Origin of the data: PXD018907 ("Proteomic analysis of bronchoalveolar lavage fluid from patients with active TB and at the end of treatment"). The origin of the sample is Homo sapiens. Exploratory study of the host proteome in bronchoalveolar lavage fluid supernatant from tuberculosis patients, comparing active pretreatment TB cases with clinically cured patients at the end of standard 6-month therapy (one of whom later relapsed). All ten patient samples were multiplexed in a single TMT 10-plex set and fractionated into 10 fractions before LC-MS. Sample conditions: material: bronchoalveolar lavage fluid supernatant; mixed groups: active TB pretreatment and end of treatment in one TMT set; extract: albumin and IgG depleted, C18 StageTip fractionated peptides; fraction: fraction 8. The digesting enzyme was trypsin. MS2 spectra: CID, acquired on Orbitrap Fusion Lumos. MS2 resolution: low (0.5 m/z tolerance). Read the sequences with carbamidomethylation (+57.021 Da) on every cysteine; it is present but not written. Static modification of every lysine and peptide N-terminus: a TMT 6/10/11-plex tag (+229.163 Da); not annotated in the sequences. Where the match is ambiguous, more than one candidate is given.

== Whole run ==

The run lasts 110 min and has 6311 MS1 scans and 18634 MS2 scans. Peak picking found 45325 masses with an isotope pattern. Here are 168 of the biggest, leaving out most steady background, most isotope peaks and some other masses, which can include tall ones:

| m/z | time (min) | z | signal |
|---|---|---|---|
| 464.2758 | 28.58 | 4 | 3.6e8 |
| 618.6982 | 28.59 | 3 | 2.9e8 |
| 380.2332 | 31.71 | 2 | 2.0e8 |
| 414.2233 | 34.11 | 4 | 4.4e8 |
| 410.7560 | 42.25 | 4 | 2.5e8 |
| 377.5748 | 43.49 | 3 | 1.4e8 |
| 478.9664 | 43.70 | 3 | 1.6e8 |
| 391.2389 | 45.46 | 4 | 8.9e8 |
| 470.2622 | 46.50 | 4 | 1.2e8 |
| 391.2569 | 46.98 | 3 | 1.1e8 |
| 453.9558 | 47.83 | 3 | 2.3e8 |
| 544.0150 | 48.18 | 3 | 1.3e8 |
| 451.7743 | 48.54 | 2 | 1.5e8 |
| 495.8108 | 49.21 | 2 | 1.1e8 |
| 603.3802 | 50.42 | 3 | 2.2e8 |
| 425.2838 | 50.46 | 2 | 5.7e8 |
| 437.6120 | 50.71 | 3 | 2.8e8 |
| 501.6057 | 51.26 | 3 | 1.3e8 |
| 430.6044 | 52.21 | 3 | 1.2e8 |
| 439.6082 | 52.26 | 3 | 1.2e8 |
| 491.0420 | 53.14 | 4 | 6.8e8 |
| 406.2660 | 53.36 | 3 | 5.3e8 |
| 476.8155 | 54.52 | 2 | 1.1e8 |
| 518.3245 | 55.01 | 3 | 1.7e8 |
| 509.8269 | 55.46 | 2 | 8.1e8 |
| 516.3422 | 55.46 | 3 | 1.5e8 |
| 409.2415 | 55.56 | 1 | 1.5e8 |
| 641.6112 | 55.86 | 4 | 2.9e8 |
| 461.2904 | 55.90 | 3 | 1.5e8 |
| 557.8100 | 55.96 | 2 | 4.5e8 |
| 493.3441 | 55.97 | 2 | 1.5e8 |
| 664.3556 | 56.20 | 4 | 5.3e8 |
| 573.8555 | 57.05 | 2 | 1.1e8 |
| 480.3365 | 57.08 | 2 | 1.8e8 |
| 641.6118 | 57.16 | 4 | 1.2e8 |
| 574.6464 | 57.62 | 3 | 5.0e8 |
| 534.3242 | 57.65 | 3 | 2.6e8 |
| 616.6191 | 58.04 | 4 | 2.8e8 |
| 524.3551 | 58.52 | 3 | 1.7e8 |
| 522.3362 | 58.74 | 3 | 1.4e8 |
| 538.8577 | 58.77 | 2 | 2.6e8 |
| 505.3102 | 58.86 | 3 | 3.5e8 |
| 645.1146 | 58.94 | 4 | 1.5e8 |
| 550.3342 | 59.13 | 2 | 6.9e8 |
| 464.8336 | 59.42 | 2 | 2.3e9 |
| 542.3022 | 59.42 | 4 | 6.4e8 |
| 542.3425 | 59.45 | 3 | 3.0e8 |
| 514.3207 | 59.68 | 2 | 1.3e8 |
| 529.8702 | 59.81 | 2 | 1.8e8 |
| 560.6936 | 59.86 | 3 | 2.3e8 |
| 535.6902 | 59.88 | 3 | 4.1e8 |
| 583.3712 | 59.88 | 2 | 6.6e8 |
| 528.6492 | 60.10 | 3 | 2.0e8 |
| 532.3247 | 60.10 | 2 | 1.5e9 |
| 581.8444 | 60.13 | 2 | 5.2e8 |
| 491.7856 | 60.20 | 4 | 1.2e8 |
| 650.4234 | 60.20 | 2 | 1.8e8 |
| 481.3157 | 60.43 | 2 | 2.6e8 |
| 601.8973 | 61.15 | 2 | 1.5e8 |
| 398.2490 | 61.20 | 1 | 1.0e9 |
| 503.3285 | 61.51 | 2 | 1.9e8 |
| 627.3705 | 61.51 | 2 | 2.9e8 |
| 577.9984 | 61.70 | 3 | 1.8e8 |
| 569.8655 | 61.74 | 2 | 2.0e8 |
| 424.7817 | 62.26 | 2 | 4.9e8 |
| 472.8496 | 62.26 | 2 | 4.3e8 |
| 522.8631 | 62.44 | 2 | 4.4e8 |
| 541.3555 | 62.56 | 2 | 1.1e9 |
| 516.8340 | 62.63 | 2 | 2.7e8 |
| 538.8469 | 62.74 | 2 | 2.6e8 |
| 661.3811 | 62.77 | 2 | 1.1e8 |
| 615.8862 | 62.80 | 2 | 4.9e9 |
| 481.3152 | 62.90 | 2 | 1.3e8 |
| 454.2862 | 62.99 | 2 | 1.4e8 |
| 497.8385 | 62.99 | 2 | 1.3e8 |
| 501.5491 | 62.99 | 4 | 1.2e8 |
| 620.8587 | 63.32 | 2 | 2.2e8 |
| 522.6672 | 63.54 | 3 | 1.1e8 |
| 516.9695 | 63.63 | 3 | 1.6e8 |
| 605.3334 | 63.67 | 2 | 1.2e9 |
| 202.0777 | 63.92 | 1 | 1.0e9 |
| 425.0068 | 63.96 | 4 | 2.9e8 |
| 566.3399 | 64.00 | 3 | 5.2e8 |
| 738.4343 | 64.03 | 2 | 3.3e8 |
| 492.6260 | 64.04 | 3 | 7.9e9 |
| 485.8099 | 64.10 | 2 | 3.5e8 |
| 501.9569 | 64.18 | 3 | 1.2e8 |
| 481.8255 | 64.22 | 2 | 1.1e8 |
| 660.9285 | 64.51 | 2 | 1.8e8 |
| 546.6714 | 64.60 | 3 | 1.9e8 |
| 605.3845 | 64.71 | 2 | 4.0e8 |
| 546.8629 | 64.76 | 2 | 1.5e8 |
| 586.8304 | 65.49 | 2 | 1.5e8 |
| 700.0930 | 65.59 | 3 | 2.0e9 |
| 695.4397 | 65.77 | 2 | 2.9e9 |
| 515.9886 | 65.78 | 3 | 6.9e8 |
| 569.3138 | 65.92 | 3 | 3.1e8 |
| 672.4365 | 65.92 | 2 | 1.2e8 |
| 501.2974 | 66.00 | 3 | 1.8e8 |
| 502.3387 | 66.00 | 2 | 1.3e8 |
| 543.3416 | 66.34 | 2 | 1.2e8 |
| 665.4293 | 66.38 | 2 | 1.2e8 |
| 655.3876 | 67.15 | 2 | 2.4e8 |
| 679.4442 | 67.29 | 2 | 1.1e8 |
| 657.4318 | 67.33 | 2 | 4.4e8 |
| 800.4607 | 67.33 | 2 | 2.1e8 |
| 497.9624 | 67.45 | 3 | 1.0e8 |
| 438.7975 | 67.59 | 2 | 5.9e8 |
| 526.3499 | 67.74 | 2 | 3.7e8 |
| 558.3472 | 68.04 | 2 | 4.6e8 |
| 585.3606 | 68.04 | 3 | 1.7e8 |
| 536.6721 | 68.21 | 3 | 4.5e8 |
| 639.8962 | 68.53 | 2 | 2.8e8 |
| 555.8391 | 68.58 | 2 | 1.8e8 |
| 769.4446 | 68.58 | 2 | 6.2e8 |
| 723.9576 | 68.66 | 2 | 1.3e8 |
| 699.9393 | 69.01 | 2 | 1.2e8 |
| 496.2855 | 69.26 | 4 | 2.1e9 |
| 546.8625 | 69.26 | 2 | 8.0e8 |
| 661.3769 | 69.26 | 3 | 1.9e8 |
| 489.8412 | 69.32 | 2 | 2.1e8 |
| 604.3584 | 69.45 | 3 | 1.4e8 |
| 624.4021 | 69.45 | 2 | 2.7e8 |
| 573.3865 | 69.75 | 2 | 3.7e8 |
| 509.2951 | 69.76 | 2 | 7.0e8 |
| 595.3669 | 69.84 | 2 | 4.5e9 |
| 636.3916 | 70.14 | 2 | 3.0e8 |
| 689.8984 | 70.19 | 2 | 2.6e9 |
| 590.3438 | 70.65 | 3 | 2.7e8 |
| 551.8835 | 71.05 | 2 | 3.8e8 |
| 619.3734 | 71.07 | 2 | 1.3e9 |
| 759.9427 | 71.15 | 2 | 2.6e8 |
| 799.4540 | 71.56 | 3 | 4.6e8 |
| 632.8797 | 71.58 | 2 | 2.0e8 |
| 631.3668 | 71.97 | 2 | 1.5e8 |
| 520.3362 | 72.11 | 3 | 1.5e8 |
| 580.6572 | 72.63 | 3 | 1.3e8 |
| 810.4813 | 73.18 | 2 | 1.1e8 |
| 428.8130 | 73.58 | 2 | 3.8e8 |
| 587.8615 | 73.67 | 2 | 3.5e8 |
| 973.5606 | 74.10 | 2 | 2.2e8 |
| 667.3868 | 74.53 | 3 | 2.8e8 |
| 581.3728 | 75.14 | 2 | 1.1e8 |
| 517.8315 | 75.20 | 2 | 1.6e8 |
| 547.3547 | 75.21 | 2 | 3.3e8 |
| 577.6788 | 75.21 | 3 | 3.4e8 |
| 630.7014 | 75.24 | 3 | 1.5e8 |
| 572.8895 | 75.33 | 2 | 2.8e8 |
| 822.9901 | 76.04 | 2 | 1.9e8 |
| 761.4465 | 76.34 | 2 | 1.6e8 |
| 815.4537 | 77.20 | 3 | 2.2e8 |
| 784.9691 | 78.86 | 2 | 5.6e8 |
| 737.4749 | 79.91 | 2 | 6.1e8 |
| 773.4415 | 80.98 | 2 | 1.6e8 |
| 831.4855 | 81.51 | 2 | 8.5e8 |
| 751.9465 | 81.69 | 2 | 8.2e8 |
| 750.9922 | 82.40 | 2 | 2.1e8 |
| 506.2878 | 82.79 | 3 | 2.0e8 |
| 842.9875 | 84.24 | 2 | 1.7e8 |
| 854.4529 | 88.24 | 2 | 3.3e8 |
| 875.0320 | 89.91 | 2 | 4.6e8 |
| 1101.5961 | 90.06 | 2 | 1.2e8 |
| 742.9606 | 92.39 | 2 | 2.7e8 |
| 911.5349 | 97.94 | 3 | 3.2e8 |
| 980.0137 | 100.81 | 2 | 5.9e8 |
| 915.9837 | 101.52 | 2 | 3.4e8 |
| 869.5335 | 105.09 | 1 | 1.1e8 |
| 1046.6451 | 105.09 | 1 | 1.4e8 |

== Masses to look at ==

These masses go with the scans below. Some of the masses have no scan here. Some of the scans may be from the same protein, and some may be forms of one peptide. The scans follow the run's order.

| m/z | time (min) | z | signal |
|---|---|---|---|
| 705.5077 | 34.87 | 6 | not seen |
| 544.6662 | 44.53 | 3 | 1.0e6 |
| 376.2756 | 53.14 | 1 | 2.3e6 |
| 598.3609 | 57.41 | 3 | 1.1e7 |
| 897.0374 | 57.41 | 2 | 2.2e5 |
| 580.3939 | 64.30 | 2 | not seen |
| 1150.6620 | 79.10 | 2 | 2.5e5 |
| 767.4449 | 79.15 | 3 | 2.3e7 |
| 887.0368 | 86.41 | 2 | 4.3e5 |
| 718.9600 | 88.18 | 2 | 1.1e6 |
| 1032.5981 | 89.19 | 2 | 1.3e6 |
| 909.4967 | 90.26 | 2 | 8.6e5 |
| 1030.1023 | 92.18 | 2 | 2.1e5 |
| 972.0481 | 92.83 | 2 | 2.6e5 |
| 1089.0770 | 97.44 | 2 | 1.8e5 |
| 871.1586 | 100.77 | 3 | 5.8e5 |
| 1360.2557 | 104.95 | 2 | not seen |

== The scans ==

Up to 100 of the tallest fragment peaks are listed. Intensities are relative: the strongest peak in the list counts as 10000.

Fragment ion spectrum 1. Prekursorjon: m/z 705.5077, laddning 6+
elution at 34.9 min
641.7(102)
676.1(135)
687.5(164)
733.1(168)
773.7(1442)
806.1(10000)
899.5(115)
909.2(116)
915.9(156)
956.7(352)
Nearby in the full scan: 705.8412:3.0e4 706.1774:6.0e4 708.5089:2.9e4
Peak identities: no ion series assigned
Possible sequences: no reliable match

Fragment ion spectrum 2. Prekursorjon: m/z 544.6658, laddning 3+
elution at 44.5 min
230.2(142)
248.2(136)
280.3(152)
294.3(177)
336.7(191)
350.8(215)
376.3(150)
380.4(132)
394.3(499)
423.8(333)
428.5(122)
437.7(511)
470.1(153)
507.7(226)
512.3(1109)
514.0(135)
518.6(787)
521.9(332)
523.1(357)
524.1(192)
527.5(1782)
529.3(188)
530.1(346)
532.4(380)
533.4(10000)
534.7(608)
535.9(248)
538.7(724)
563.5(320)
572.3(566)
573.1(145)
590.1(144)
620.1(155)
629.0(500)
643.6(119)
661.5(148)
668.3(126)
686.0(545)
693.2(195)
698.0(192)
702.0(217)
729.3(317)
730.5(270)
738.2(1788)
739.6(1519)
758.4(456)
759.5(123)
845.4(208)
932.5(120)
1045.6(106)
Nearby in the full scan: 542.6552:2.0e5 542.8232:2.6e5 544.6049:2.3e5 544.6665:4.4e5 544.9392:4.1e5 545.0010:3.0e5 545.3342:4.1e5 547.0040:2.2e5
Peak identities: 758.4 y7, 845.4 y8 +S, 350.8 b2++ +KL, 394.3 b3++ +S, 437.7 b4++ +S, 521.9 b6++ +PA, 629.0 b8++ +TL, 686.0 b9++ +N, 729.3 b10++ +S, 563.5 b7-H2O++, 538.7 prec-H2O+++
Possible sequences:
- KLSSPATLNSR (99%)
Protein: Trypsin (P00761, Sus scrofa), a common contaminant

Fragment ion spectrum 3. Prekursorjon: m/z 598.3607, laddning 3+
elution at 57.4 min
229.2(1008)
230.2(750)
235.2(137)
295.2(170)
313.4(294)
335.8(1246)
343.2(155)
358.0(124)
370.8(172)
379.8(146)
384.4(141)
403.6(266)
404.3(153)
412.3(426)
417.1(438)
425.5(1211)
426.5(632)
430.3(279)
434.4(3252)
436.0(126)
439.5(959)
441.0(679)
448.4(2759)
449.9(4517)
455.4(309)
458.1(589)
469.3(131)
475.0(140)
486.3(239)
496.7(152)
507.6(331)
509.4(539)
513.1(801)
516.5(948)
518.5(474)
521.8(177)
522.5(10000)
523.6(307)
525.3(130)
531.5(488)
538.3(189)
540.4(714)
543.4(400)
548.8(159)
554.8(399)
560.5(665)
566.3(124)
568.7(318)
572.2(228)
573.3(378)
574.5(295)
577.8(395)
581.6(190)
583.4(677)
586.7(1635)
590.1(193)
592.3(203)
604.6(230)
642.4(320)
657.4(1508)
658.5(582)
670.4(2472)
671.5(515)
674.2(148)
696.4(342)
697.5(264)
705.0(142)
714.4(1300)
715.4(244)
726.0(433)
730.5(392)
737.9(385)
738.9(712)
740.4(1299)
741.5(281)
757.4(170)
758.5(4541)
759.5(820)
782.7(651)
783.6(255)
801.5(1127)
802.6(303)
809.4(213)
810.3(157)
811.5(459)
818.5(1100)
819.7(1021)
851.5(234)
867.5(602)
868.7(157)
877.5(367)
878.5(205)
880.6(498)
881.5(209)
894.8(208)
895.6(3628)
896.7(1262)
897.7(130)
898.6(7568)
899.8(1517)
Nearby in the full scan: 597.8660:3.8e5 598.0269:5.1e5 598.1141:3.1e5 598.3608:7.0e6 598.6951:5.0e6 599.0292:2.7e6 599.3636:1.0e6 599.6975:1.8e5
Peak identities: 229.2 y2 +PL, 714.4 y4 +QK, 801.5 y5 +S, 898.6 y6 +P, 449.9 y6++, 518.5 y7++ +H, 726.0 y11++, 430.3 b2 +LS, 543.4 b3 +I, 657.4 b4 +N, 758.5 b5 +T, 895.6 b6 +H, 448.4 b6++, 522.5 b10+++, 412.3 b2-H2O, 740.4 b5-H2O, 439.5 b6-H2O++, 658.5 b4 M+1, 715.4 y4 M+1, 759.5 b5 M+1, 802.6 y5 M+1, 896.7 b6 M+1, 899.8 y6 M+1
Possible sequences:
- LSINTHPSQKPL (99%)
Protein: Complement C3 (C3, P01024)

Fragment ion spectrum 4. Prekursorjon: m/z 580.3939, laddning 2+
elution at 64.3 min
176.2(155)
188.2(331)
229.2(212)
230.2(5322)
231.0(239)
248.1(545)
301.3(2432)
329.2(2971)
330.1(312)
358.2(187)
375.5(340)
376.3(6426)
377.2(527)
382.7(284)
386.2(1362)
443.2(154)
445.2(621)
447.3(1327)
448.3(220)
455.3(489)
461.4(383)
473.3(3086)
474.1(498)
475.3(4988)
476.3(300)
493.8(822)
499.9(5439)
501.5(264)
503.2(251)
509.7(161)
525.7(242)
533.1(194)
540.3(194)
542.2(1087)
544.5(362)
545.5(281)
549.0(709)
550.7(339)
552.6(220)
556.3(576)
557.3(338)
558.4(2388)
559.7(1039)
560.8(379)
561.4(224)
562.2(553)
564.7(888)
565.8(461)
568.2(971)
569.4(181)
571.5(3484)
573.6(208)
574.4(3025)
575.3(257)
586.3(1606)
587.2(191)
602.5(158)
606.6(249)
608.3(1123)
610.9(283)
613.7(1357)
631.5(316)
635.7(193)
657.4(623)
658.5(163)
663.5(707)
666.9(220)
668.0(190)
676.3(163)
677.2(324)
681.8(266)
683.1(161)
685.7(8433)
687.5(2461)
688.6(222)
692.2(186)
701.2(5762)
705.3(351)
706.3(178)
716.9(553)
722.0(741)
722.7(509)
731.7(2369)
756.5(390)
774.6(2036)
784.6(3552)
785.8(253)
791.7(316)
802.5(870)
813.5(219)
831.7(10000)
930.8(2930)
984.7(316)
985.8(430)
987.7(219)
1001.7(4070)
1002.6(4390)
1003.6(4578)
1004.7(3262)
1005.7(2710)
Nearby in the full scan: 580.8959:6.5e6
Peak identities: 376.3 y1 +K, 475.3 y2 +V, 574.4 y3 +V, 687.5 y4 +L, 774.6 y5 +S, 831.7 y6 +G, 329.2 b1 +V, 386.2 b2 +G, 473.3 b3 +S, 586.3 b4 +L, 784.6 b6 +VV, 813.5 y6-H2O, 455.3 b3-H2O, 301.3 a1, 445.2 a3, 558.4 a4, 657.4 a5, 571.5 prec-H2O++, 377.2 y1 M+1, 474.1 b3 M+1, 476.3 y2 M+1, 575.3 y3 M+1, 587.2 b4 M+1, 688.6 y4 M+1
Possible sequences:
- VGSLVVK (99%)
Protein: Complement C3 (C3, P01024) (or a close relative)

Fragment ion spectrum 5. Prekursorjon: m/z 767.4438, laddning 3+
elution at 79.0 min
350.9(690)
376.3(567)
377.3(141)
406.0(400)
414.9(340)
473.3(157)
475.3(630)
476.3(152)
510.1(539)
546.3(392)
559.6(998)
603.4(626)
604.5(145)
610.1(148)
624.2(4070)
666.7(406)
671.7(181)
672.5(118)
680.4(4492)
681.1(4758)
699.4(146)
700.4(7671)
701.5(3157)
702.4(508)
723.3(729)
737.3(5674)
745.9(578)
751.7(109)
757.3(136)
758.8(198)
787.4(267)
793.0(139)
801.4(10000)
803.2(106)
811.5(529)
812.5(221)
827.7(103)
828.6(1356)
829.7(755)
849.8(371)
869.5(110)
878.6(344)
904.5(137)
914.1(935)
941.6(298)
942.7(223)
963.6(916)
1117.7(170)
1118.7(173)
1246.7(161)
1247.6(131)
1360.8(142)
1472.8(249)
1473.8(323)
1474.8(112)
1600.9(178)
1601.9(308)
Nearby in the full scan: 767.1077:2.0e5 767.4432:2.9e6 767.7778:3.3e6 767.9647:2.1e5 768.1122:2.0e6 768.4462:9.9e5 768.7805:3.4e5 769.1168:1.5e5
Peak identities: 376.3 y1 +K, 475.3 y2 +V, 546.3 y3 +A, 603.4 y4 +G, 700.4 y5 +P, 350.9 y5++, 828.6 y6 +Q, 414.9 y6++, 941.6 y7 +I, 904.5 b5, 1117.7 b7 +NV, 559.6 b7++, 1246.7 b8 +E, 624.2 b8++, 680.4 b9++ +L, 1472.8 b10 +I, 737.3 b10++, 1600.9 b11 +Q, 801.4 b11++, 811.5 y6-NH3, 377.3 y1 M+1, 476.3 y2 M+1, 604.5 y4 M+1, 701.5 y5 M+1, 812.5 y6-NH3 M+1, 829.7 y6 M+1, 942.7 y7 M+1, 1247.6 b8 M+1
Possible sequences:
- VHQYFNVELIQPGAVK (99%)
Protein: Complement C3 (C3, P01024)

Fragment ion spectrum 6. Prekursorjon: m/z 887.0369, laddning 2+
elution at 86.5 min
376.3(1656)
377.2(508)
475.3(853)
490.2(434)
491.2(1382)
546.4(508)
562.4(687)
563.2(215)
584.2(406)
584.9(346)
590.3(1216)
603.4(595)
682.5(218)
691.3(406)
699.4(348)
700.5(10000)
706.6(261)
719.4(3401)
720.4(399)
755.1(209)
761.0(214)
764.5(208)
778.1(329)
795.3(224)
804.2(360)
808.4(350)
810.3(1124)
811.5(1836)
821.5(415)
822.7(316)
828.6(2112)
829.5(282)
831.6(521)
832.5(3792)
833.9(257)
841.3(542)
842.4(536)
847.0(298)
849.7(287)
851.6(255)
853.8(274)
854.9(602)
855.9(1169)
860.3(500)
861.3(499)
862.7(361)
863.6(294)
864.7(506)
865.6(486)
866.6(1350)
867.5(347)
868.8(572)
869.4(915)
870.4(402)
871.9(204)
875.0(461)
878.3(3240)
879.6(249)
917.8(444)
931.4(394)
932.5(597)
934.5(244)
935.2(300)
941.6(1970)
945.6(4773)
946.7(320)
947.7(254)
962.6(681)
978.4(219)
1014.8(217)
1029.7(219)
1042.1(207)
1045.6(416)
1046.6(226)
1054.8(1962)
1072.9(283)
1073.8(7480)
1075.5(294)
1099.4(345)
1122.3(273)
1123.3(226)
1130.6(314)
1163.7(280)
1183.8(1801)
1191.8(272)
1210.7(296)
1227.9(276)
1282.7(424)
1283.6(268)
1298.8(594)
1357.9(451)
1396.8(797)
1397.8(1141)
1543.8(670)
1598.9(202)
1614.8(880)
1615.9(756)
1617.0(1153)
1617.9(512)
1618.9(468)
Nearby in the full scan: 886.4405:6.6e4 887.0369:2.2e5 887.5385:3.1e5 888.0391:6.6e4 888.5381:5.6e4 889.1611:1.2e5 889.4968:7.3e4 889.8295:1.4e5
Relative to scan 5, this peptide measures about 527.25 Da lighter. Shared peaks include scan 5's y1, y2, y3, y4, y5, y6 and y7. Moved by the same mass: scan 5's b7 to 590.3 (b3 here), b8 to 719.4 (b4 here), b10 to 945.6 (b6 here), b11 to 1073.8 (b7 here).
Peak identities: 376.3 y1 +K, 475.3 y2 +V, 546.4 y3 +A, 603.4 y4 +G, 700.5 y5 +P, 828.6 y6 +Q, 941.6 y7 +I, 1054.8 y8 +L, 1183.8 y9 +E, 1396.8 y11 +NV, 491.2 b2 +FN, 590.3 b3 +V, 719.4 b4 +E, 832.5 b5 +L, 945.6 b6 +I, 1073.8 b7 +Q, 1298.8 b10 +PGA, 1397.8 b11 +V, 682.5 y5-H2O, 811.5 y6-NH3, 1210.7 b9-NH3, 562.4 a3, 878.3 prec-H2O++, 720.4 b4 M+1, 829.5 y6 M+1, 946.7 b6 M+1
Possible sequences:
- FNVELIQPGAVK (99%)
Protein: Complement C3 (C3, P01024)

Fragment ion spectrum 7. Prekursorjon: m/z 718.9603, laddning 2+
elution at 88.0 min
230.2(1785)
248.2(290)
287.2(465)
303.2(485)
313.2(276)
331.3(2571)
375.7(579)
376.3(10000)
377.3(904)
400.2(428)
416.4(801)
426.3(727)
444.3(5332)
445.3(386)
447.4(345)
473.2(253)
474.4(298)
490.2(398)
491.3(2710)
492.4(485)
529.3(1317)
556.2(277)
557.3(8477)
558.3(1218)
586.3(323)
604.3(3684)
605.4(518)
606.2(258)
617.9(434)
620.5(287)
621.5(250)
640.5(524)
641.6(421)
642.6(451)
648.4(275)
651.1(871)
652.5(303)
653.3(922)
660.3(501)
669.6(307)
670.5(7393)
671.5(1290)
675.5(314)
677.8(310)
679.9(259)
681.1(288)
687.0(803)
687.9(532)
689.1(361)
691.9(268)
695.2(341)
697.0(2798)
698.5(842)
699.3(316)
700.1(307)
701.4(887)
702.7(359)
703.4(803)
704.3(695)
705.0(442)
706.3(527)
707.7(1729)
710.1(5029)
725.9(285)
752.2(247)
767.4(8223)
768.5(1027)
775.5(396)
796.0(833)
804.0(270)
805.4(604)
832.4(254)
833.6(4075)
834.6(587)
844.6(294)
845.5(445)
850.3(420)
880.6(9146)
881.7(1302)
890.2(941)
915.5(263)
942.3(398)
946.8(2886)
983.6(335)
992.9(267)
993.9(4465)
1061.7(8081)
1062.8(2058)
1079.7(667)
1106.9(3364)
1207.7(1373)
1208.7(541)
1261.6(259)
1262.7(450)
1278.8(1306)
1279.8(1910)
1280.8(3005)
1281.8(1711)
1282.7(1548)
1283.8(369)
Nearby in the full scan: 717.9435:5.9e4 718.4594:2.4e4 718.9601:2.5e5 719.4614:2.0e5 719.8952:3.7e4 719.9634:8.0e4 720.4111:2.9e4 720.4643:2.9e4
Peak identities: 376.3 y1 +K, 491.3 y2 +D, 604.3 y3 +L, 767.4 y4 +Y, 880.6 y5 +I, 993.9 y6 +I, 1106.9 y7 +L, 331.3 b1 +T, 444.3 b2 +L, 557.3 b3 +I, 670.5 b4 +I, 833.6 b5 +Y, 946.8 b6 +L, 1061.7 b7 +D, 474.4 y2-NH3, 426.3 b2-H2O, 652.5 b4-H2O, 303.2 a1, 416.4 a2, 529.3 a3, 710.1 prec-H2O++, 377.3 y1 M+1, 445.3 b2 M+1, 492.4 y2 M+1, 558.3 b3 M+1, 605.4 y3 M+1, 671.5 b4 M+1, 768.5 y4 M+1, 834.6 b5 M+1, 881.7 y5 M+1, 1062.8 b7 M+1
Possible sequences:
- TLIIYLDK (99%)
Protein: Complement C3 (C3, P01024)

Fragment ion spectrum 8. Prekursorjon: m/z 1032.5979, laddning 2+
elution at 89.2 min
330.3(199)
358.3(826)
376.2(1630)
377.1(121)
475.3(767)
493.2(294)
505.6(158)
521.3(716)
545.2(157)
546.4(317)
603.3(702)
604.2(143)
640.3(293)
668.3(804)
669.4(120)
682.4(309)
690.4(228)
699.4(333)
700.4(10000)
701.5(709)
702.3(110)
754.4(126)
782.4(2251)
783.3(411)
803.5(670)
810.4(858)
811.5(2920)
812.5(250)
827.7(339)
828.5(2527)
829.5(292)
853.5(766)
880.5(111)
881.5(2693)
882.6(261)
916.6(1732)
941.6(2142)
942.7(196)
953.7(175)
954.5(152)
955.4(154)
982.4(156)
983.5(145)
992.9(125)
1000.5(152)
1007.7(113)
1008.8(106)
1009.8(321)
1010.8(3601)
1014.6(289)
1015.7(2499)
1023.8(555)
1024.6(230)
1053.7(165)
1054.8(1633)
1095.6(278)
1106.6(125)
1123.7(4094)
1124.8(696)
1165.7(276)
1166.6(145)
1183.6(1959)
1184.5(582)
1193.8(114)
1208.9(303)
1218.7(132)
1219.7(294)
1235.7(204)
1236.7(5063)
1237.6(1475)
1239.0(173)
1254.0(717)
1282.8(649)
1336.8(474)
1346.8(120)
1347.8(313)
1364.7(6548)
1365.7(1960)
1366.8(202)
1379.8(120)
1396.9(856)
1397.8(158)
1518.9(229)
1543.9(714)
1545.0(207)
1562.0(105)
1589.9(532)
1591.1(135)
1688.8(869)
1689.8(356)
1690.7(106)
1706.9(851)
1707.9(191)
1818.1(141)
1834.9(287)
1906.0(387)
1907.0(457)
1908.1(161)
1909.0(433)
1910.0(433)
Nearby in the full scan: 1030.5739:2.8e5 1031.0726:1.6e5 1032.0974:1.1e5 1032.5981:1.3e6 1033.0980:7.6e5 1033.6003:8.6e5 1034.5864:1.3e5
Against scan 5, the neutral mass is about 236.13 Da lighter. Shared peaks include that scan's y1, y2, y3, y4, y5, y6 and y7. Moved by the same mass: scan 5's b5 to 668.3 (b3 here), b7 to 881.5 (b5 here), b10 to 1236.7 (b8 here), b11 to 1364.7 (b9 here).
Peak identities: 376.2 y1 +K, 475.3 y2 +V, 546.4 y3 +A, 603.3 y4 +G, 700.4 y5 +P, 828.5 y6 +Q, 941.6 y7 +I, 1054.8 y8 +L, 1183.6 y9 +E, 1282.8 y10 +V, 1396.9 y11 +N, 1543.9 y12 +F, 1706.9 y13 +Y, 521.3 b2 +QY, 668.3 b3 +F, 782.4 b4 +N, 881.5 b5 +V, 1123.7 b7 +EL, 1236.7 b8 +I, 1364.7 b9 +Q, 1518.9 b11 +PG, 1589.9 b12 +A, 1688.8 b13 +V, 682.4 y5-H2O, 810.4 y6-H2O, 811.5 y6-NH3, 1165.7 y9-H2O, 1218.7 b8-H2O, 1219.7 b8-NH3, 1347.8 b9-NH3, 493.2 a2, 640.3 a3, 853.5 a5, 1095.6 a7, 1336.8 a9, 358.3 b1 or y1-H2O, 377.1 y1 M+1, 604.2 y4 M+1, 669.4 b3 M+1, 701.5 y5 M+1, 783.3 b4 M+1, 812.5 y6-NH3 M+1, 829.5 y6 M+1, 882.6 b5 M+1, 942.7 y7 M+1, 1124.8 b7 M+1, 1184.5 y9 M+1, 1237.6 b8 M+1, 1365.7 b9 M+1, 1397.8 y11 M+1, 1545.0 y12 M+1, 1591.1 b12 M+1, 1707.9 y13 M+1
Possible sequences:
- QYFNVELIQPGAVK (99%)
Protein: Complement C3 (C3, P01024)

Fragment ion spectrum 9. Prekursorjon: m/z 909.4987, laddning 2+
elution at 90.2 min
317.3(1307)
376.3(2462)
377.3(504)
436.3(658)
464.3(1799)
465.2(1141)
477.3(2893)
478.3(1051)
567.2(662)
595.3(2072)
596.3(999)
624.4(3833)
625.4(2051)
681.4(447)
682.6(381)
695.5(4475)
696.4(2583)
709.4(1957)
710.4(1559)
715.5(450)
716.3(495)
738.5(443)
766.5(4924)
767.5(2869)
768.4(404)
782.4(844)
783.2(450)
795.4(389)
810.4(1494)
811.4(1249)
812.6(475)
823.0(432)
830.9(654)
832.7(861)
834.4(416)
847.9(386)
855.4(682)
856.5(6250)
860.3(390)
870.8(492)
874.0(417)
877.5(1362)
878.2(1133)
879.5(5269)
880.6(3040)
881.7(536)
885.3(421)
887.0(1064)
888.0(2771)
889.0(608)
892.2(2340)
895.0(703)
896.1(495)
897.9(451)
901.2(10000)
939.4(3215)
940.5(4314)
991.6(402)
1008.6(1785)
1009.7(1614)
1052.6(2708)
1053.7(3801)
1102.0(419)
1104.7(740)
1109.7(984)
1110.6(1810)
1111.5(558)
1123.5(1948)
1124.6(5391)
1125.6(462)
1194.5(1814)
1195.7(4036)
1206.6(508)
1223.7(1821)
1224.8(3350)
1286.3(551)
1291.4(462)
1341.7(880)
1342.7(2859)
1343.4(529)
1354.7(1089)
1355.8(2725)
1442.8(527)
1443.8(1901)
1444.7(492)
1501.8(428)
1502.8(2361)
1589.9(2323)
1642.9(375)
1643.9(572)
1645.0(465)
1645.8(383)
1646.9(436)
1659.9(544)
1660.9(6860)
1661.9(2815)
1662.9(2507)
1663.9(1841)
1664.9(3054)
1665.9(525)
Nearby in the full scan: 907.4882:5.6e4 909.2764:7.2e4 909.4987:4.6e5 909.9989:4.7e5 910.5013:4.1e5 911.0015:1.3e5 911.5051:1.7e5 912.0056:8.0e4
Peak identities: 376.3 y1 +K, 477.3 y2 +T, 624.4 y3 +F, 695.5 y4 +A, 766.5 y5 +A, 879.5 y6 +L, 1008.6 y7 +E, 1109.7 y8 +T, 1223.7 y9 +N, 1354.7 y10 +M, 1501.8 y11 +F, 317.3 b1 +S, 464.3 b2 +F, 595.3 b3 +M, 709.4 b4 +N, 810.4 b5 +T, 939.4 b6 +E, 1052.6 b7 +L, 1123.5 b8 +A, 1194.5 b9 +A, 1341.7 b10 +F, 1442.8 b11 +T, 991.6 y7-NH3, 1206.6 y9-NH3, 436.3 a2, 567.2 a3, 681.4 a4, 782.4 a5, 377.3 y1 M+1, 478.3 y2 M+1, 596.3 b3 M+1, 625.4 y3 M+1, 696.4 y4 M+1, 767.5 y5 M+1, 880.6 y6 M+1
Possible sequences:
- SFMNTELAAFTK (99%)
Protein: Protein S100-A11 (S100A11, P31949)

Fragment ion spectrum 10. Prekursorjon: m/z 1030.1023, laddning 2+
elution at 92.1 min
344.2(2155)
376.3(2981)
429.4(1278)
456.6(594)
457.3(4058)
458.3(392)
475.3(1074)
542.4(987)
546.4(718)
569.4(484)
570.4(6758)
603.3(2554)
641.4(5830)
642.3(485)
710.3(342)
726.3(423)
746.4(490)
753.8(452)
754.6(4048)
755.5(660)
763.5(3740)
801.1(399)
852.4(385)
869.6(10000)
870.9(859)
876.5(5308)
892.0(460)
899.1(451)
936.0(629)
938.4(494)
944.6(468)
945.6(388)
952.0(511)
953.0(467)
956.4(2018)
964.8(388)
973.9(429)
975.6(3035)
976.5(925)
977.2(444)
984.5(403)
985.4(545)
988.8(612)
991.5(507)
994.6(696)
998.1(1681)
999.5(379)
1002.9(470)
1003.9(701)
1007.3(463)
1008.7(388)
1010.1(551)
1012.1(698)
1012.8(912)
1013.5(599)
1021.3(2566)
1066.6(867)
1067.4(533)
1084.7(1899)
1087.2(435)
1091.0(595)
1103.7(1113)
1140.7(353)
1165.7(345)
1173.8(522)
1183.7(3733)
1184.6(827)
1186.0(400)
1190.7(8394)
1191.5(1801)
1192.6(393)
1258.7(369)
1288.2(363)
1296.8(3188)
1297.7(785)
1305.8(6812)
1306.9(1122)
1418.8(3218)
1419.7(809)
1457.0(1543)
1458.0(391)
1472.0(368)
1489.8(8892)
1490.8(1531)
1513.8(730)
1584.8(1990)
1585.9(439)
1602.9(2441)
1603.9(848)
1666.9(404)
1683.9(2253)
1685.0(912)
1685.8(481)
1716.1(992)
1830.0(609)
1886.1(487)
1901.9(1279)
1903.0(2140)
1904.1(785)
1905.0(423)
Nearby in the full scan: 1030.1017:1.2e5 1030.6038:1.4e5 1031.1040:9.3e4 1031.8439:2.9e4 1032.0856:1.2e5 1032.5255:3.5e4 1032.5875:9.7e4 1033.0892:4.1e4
Peak identities: 376.3 y1 +K, 475.3 y2 +V, 546.4 y3 +A, 603.3 y4 +G, 763.5 y5 +C, 876.5 y6 +L, 975.6 y7 +V, 1103.7 y8 +Q, 1190.7 y9 +S, 1305.8 y10 +D, 1418.8 y11 +I, 1489.8 y12 +A, 1602.9 y13 +I, 1716.1 y14 +L, 344.2 b1 +N, 457.3 b2 +L, 570.4 b3 +I, 641.4 b4 +A, 754.6 b5 +I, 869.6 b6 +D, 1084.7 b8 +SQ, 1183.7 b9 +V, 1296.8 b10 +L, 1457.0 b11 +C, 1513.8 b12 +G, 1584.8 b13 +A, 1683.9 b14 +V, 746.4 y5-NH3, 852.4 b6-NH3, 1066.6 b8-H2O, 1165.7 b9-H2O, 1666.9 b14-NH3, 429.4 a2, 542.4 a3, 1021.3 prec-H2O++, 642.3 b4 M+1, 755.5 b5 M+1, 976.5 y7 M+1, 1184.6 b9 M+1, 1191.5 y9 M+1, 1297.7 b10 M+1, 1306.9 y10 M+1, 1419.7 y11 M+1, 1458.0 b11 M+1, 1490.8 y12 M+1, 1603.9 y13 M+1, 1685.0 b14 M+1
Possible sequences:
- NLIAIDSQVLCGAVK (99%)
Protein: Complement C3 (C3, P01024)

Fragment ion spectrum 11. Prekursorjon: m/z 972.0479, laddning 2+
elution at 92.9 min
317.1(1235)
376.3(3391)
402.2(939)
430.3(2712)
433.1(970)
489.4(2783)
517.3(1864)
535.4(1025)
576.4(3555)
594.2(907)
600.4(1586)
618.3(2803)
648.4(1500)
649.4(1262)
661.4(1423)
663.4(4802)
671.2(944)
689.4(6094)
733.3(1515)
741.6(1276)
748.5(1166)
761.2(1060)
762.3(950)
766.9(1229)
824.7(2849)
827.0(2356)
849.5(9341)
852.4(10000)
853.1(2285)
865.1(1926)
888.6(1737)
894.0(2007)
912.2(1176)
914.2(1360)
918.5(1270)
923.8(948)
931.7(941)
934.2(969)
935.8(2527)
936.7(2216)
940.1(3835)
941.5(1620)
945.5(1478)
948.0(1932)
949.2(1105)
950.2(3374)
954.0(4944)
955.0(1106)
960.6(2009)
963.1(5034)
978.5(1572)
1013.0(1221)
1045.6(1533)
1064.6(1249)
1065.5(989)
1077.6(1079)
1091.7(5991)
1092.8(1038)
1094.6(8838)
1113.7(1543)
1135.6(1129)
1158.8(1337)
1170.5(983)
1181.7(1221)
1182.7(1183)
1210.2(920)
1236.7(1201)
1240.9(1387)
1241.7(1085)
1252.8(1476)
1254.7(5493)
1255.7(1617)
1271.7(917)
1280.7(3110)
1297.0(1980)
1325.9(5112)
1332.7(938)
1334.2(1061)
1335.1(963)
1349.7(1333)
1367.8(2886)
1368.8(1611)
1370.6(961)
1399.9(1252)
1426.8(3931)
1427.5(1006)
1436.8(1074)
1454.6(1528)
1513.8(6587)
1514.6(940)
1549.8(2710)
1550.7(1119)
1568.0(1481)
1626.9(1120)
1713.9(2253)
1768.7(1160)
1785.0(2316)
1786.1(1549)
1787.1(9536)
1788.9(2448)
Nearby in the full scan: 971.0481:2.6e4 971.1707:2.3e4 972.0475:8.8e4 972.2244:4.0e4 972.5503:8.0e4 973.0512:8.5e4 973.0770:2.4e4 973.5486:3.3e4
Peak identities: 376.3 y1 +K, 576.4 y3 +SL, 663.4 y4 +S, 849.5 y5 +W, 978.5 y6 +Q[Deamidated], 1091.7 y7 +L, 1254.7 y8 +Y, 1325.9 y9 +A, 1426.8 y10 +T, 1513.8 y11 +S, 1626.9 y12 +I, 317.1 b1 +S, 430.3 b2 +I, 517.3 b3 +S, 618.3 b4 +T, 689.4 b5 +A, 852.4 b6 +Y, 1094.6 b8 +LQ[Deamidated], 1280.7 b9 +W, 1367.8 b10 +S, 1454.6 b11 +S, 960.6 y6-H2O, 1236.7 y8-H2O, 600.4 b4-H2O, 1077.6 b8-NH3, 1349.7 b10-H2O, 1436.8 b11-H2O, 1549.8 b12-H2O, 402.2 a2, 661.4 a5, 489.4 y2 or a3, 963.1 prec-H2O++, 1092.8 y7 M+1, 1255.7 y8 M+1, 1368.8 b10 M+1
Possible sequences:
- SISTAYLQ[Deamidated]WSSLK (99%)
Protein: Immunoglobulin heavy variable 5-51 (IGHV5-51, A0A0C4DH38) (or a close relative)

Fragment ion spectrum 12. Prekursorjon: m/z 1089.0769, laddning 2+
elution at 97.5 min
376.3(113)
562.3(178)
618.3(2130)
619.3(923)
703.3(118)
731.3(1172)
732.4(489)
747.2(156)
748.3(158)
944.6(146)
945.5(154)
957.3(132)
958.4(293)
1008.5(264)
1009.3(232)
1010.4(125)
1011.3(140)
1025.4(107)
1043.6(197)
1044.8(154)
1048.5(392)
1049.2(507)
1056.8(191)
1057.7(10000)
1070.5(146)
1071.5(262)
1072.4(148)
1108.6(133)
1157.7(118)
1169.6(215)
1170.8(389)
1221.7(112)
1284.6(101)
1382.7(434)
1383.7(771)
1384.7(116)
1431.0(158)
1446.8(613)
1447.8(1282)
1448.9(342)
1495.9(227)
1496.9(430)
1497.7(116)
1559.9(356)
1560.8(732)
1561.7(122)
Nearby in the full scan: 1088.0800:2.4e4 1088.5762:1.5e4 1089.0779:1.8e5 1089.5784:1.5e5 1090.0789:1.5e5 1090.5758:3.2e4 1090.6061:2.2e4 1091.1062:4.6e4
Peak identities: 376.3 y1 +K, 1008.5 y6, 1446.8 y10, 1559.9 y11 +I, 618.3 b3 +SWD, 731.3 b4 +I, 1169.6 b8, 619.3 b3 M+1, 732.4 b4 M+1
Possible sequences:
- SWDIPELVNM[Oxidation]GQWK (99%)
Protein: Complement C3 (C3, P01024)

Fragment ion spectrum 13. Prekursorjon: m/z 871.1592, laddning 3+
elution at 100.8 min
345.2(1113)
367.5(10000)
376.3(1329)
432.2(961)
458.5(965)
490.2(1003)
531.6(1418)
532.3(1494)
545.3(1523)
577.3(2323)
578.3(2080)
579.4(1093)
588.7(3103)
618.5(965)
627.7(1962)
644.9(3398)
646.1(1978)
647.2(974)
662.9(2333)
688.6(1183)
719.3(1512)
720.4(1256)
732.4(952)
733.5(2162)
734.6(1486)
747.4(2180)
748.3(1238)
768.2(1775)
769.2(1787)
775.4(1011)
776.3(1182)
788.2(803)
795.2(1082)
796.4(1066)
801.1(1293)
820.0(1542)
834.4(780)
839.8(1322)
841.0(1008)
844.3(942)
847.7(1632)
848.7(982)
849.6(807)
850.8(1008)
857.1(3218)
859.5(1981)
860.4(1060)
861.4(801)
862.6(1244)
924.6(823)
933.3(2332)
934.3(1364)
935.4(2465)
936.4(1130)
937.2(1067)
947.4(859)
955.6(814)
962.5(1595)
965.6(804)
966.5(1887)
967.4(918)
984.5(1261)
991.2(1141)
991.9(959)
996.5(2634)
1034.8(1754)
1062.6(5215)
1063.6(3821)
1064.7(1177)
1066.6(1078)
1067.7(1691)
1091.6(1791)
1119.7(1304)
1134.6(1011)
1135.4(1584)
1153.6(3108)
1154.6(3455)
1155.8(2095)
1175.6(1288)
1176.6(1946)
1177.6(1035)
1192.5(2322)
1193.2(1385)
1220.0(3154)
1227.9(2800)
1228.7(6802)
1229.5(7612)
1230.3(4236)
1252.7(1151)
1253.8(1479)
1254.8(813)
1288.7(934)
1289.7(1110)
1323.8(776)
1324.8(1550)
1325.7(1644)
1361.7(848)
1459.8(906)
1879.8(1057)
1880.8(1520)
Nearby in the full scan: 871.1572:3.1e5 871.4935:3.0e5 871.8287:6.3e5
Peak identities: 376.3 y1 +K, 733.5 y2 +K, 367.5 y2++, 935.4 y4 +SD, 1066.6 y5 +M, 1153.6 y6 +S, 577.3 y6++, 1252.7 y7 +V, 1323.8 y8 +A, 662.9 y8++, 775.4 y10++ +IL, 839.8 y11++ +E, 1134.6 y16++, 345.2 b1 +D, 432.2 b2 +S, 545.3 b3 +I, 747.4 b5 +TT, 1062.6 b7 +WE, 1175.6 b8 +I, 588.7 b8++, 1288.7 b9 +L, 644.9 b9++, 719.3 y9++ or a5, 933.3 y12++ or b6, 748.3 b5 M+1, 936.4 y4 M+1, 1063.6 b7 M+1
Possible sequences:
- DSITTWEILAVSMSDKK (99%)
Protein: Complement C3 (C3, P01024)

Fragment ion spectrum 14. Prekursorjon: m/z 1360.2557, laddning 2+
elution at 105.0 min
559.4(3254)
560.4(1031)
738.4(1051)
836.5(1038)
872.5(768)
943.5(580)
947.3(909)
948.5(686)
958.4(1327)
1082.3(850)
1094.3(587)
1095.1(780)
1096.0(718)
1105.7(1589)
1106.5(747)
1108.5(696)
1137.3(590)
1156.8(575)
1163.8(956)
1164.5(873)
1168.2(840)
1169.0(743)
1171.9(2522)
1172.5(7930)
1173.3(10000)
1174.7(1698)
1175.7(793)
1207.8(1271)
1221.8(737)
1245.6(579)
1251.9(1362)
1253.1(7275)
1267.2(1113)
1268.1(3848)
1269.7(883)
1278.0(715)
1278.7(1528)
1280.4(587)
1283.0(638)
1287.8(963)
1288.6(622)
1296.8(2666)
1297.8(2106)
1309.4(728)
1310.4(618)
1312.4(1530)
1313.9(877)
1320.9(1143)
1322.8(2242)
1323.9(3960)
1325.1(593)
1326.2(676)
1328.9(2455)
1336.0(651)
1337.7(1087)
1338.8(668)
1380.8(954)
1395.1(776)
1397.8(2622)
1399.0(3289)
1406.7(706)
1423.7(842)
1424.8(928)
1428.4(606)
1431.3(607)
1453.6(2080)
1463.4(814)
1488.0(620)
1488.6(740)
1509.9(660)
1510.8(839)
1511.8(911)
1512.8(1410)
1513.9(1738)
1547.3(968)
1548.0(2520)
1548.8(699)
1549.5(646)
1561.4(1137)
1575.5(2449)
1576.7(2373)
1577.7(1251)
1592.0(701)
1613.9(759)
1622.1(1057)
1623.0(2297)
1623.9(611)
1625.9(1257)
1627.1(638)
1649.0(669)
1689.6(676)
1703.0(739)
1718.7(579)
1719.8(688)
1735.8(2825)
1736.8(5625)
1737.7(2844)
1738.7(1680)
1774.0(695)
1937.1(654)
Peak identities: 872.5 y6, 943.5 y7 +A, 1296.8 y10 +PQQ, 1397.8 y11 +T, 1512.8 y12 +D, 1625.9 y13 +L, 559.4 b3 +ITD, 947.3 b6 +PQY, 1207.8 b8 +FL, 1322.8 b9 +D, 1423.7 b10 +T, 1649.0 b12 +PQ, 1380.8 y11-NH3, 1406.7 b10-NH3, 560.4 b3 M+1, 948.5 b6 M+1, 1297.8 y10 M+1, 1424.8 b10 M+1, 1627.1 y13 M+1
Possible sequences:
- ITDPQYFLDTPQQAAAILQK (90%)
Protein: Putative hydroxypyruvate isomerase (HYI, Q5T013)

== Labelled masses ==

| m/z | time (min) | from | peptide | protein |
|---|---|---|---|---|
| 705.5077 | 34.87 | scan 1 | no label | - |
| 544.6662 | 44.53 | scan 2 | KLSSPATLNSR | Trypsin (P00761) of Sus scrofa, a contaminant |
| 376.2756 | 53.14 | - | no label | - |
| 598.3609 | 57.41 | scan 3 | LSINTHPSQKPL | C3 |
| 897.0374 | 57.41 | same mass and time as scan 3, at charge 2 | LSINTHPSQKPL | C3 |
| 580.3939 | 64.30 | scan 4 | VGSLVVK | C3 (or a close relative) |
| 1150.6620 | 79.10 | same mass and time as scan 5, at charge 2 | VHQYFNVELIQPGAVK | C3 |
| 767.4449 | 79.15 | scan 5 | VHQYFNVELIQPGAVK | C3 |
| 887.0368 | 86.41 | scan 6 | FNVELIQPGAVK | C3 |
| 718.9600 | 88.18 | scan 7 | TLIIYLDK | C3 |
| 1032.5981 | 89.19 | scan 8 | QYFNVELIQPGAVK | C3 |
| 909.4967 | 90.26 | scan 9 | SFMNTELAAFTK | S100A11 |
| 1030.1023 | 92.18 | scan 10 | NLIAIDSQVLCGAVK | C3 |
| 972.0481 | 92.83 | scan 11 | SISTAYLQ[Deamidated]WSSLK | IGHV5-51 (or a close relative) |
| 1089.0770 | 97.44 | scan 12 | SWDIPELVNM[Oxidation]GQWK | C3 |
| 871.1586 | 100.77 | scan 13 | DSITTWEILAVSMSDKK | C3 |
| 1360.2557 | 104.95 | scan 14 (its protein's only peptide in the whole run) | ITDPQYFLDTPQQAAAILQK | HYI (rests on one peptide) |

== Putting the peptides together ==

- Scans 3, 4, 5, 6, 7, 8, 10, 12 and 13: 9 peptides of Complement C3 (C3, P01024). These scans cover residues 192-205, 409-420, 560-566, 797-813, 1091-1105, 1443-1450 and 1463-1478 of its 1663 residues. 1 of the peptides could also come from a close relative.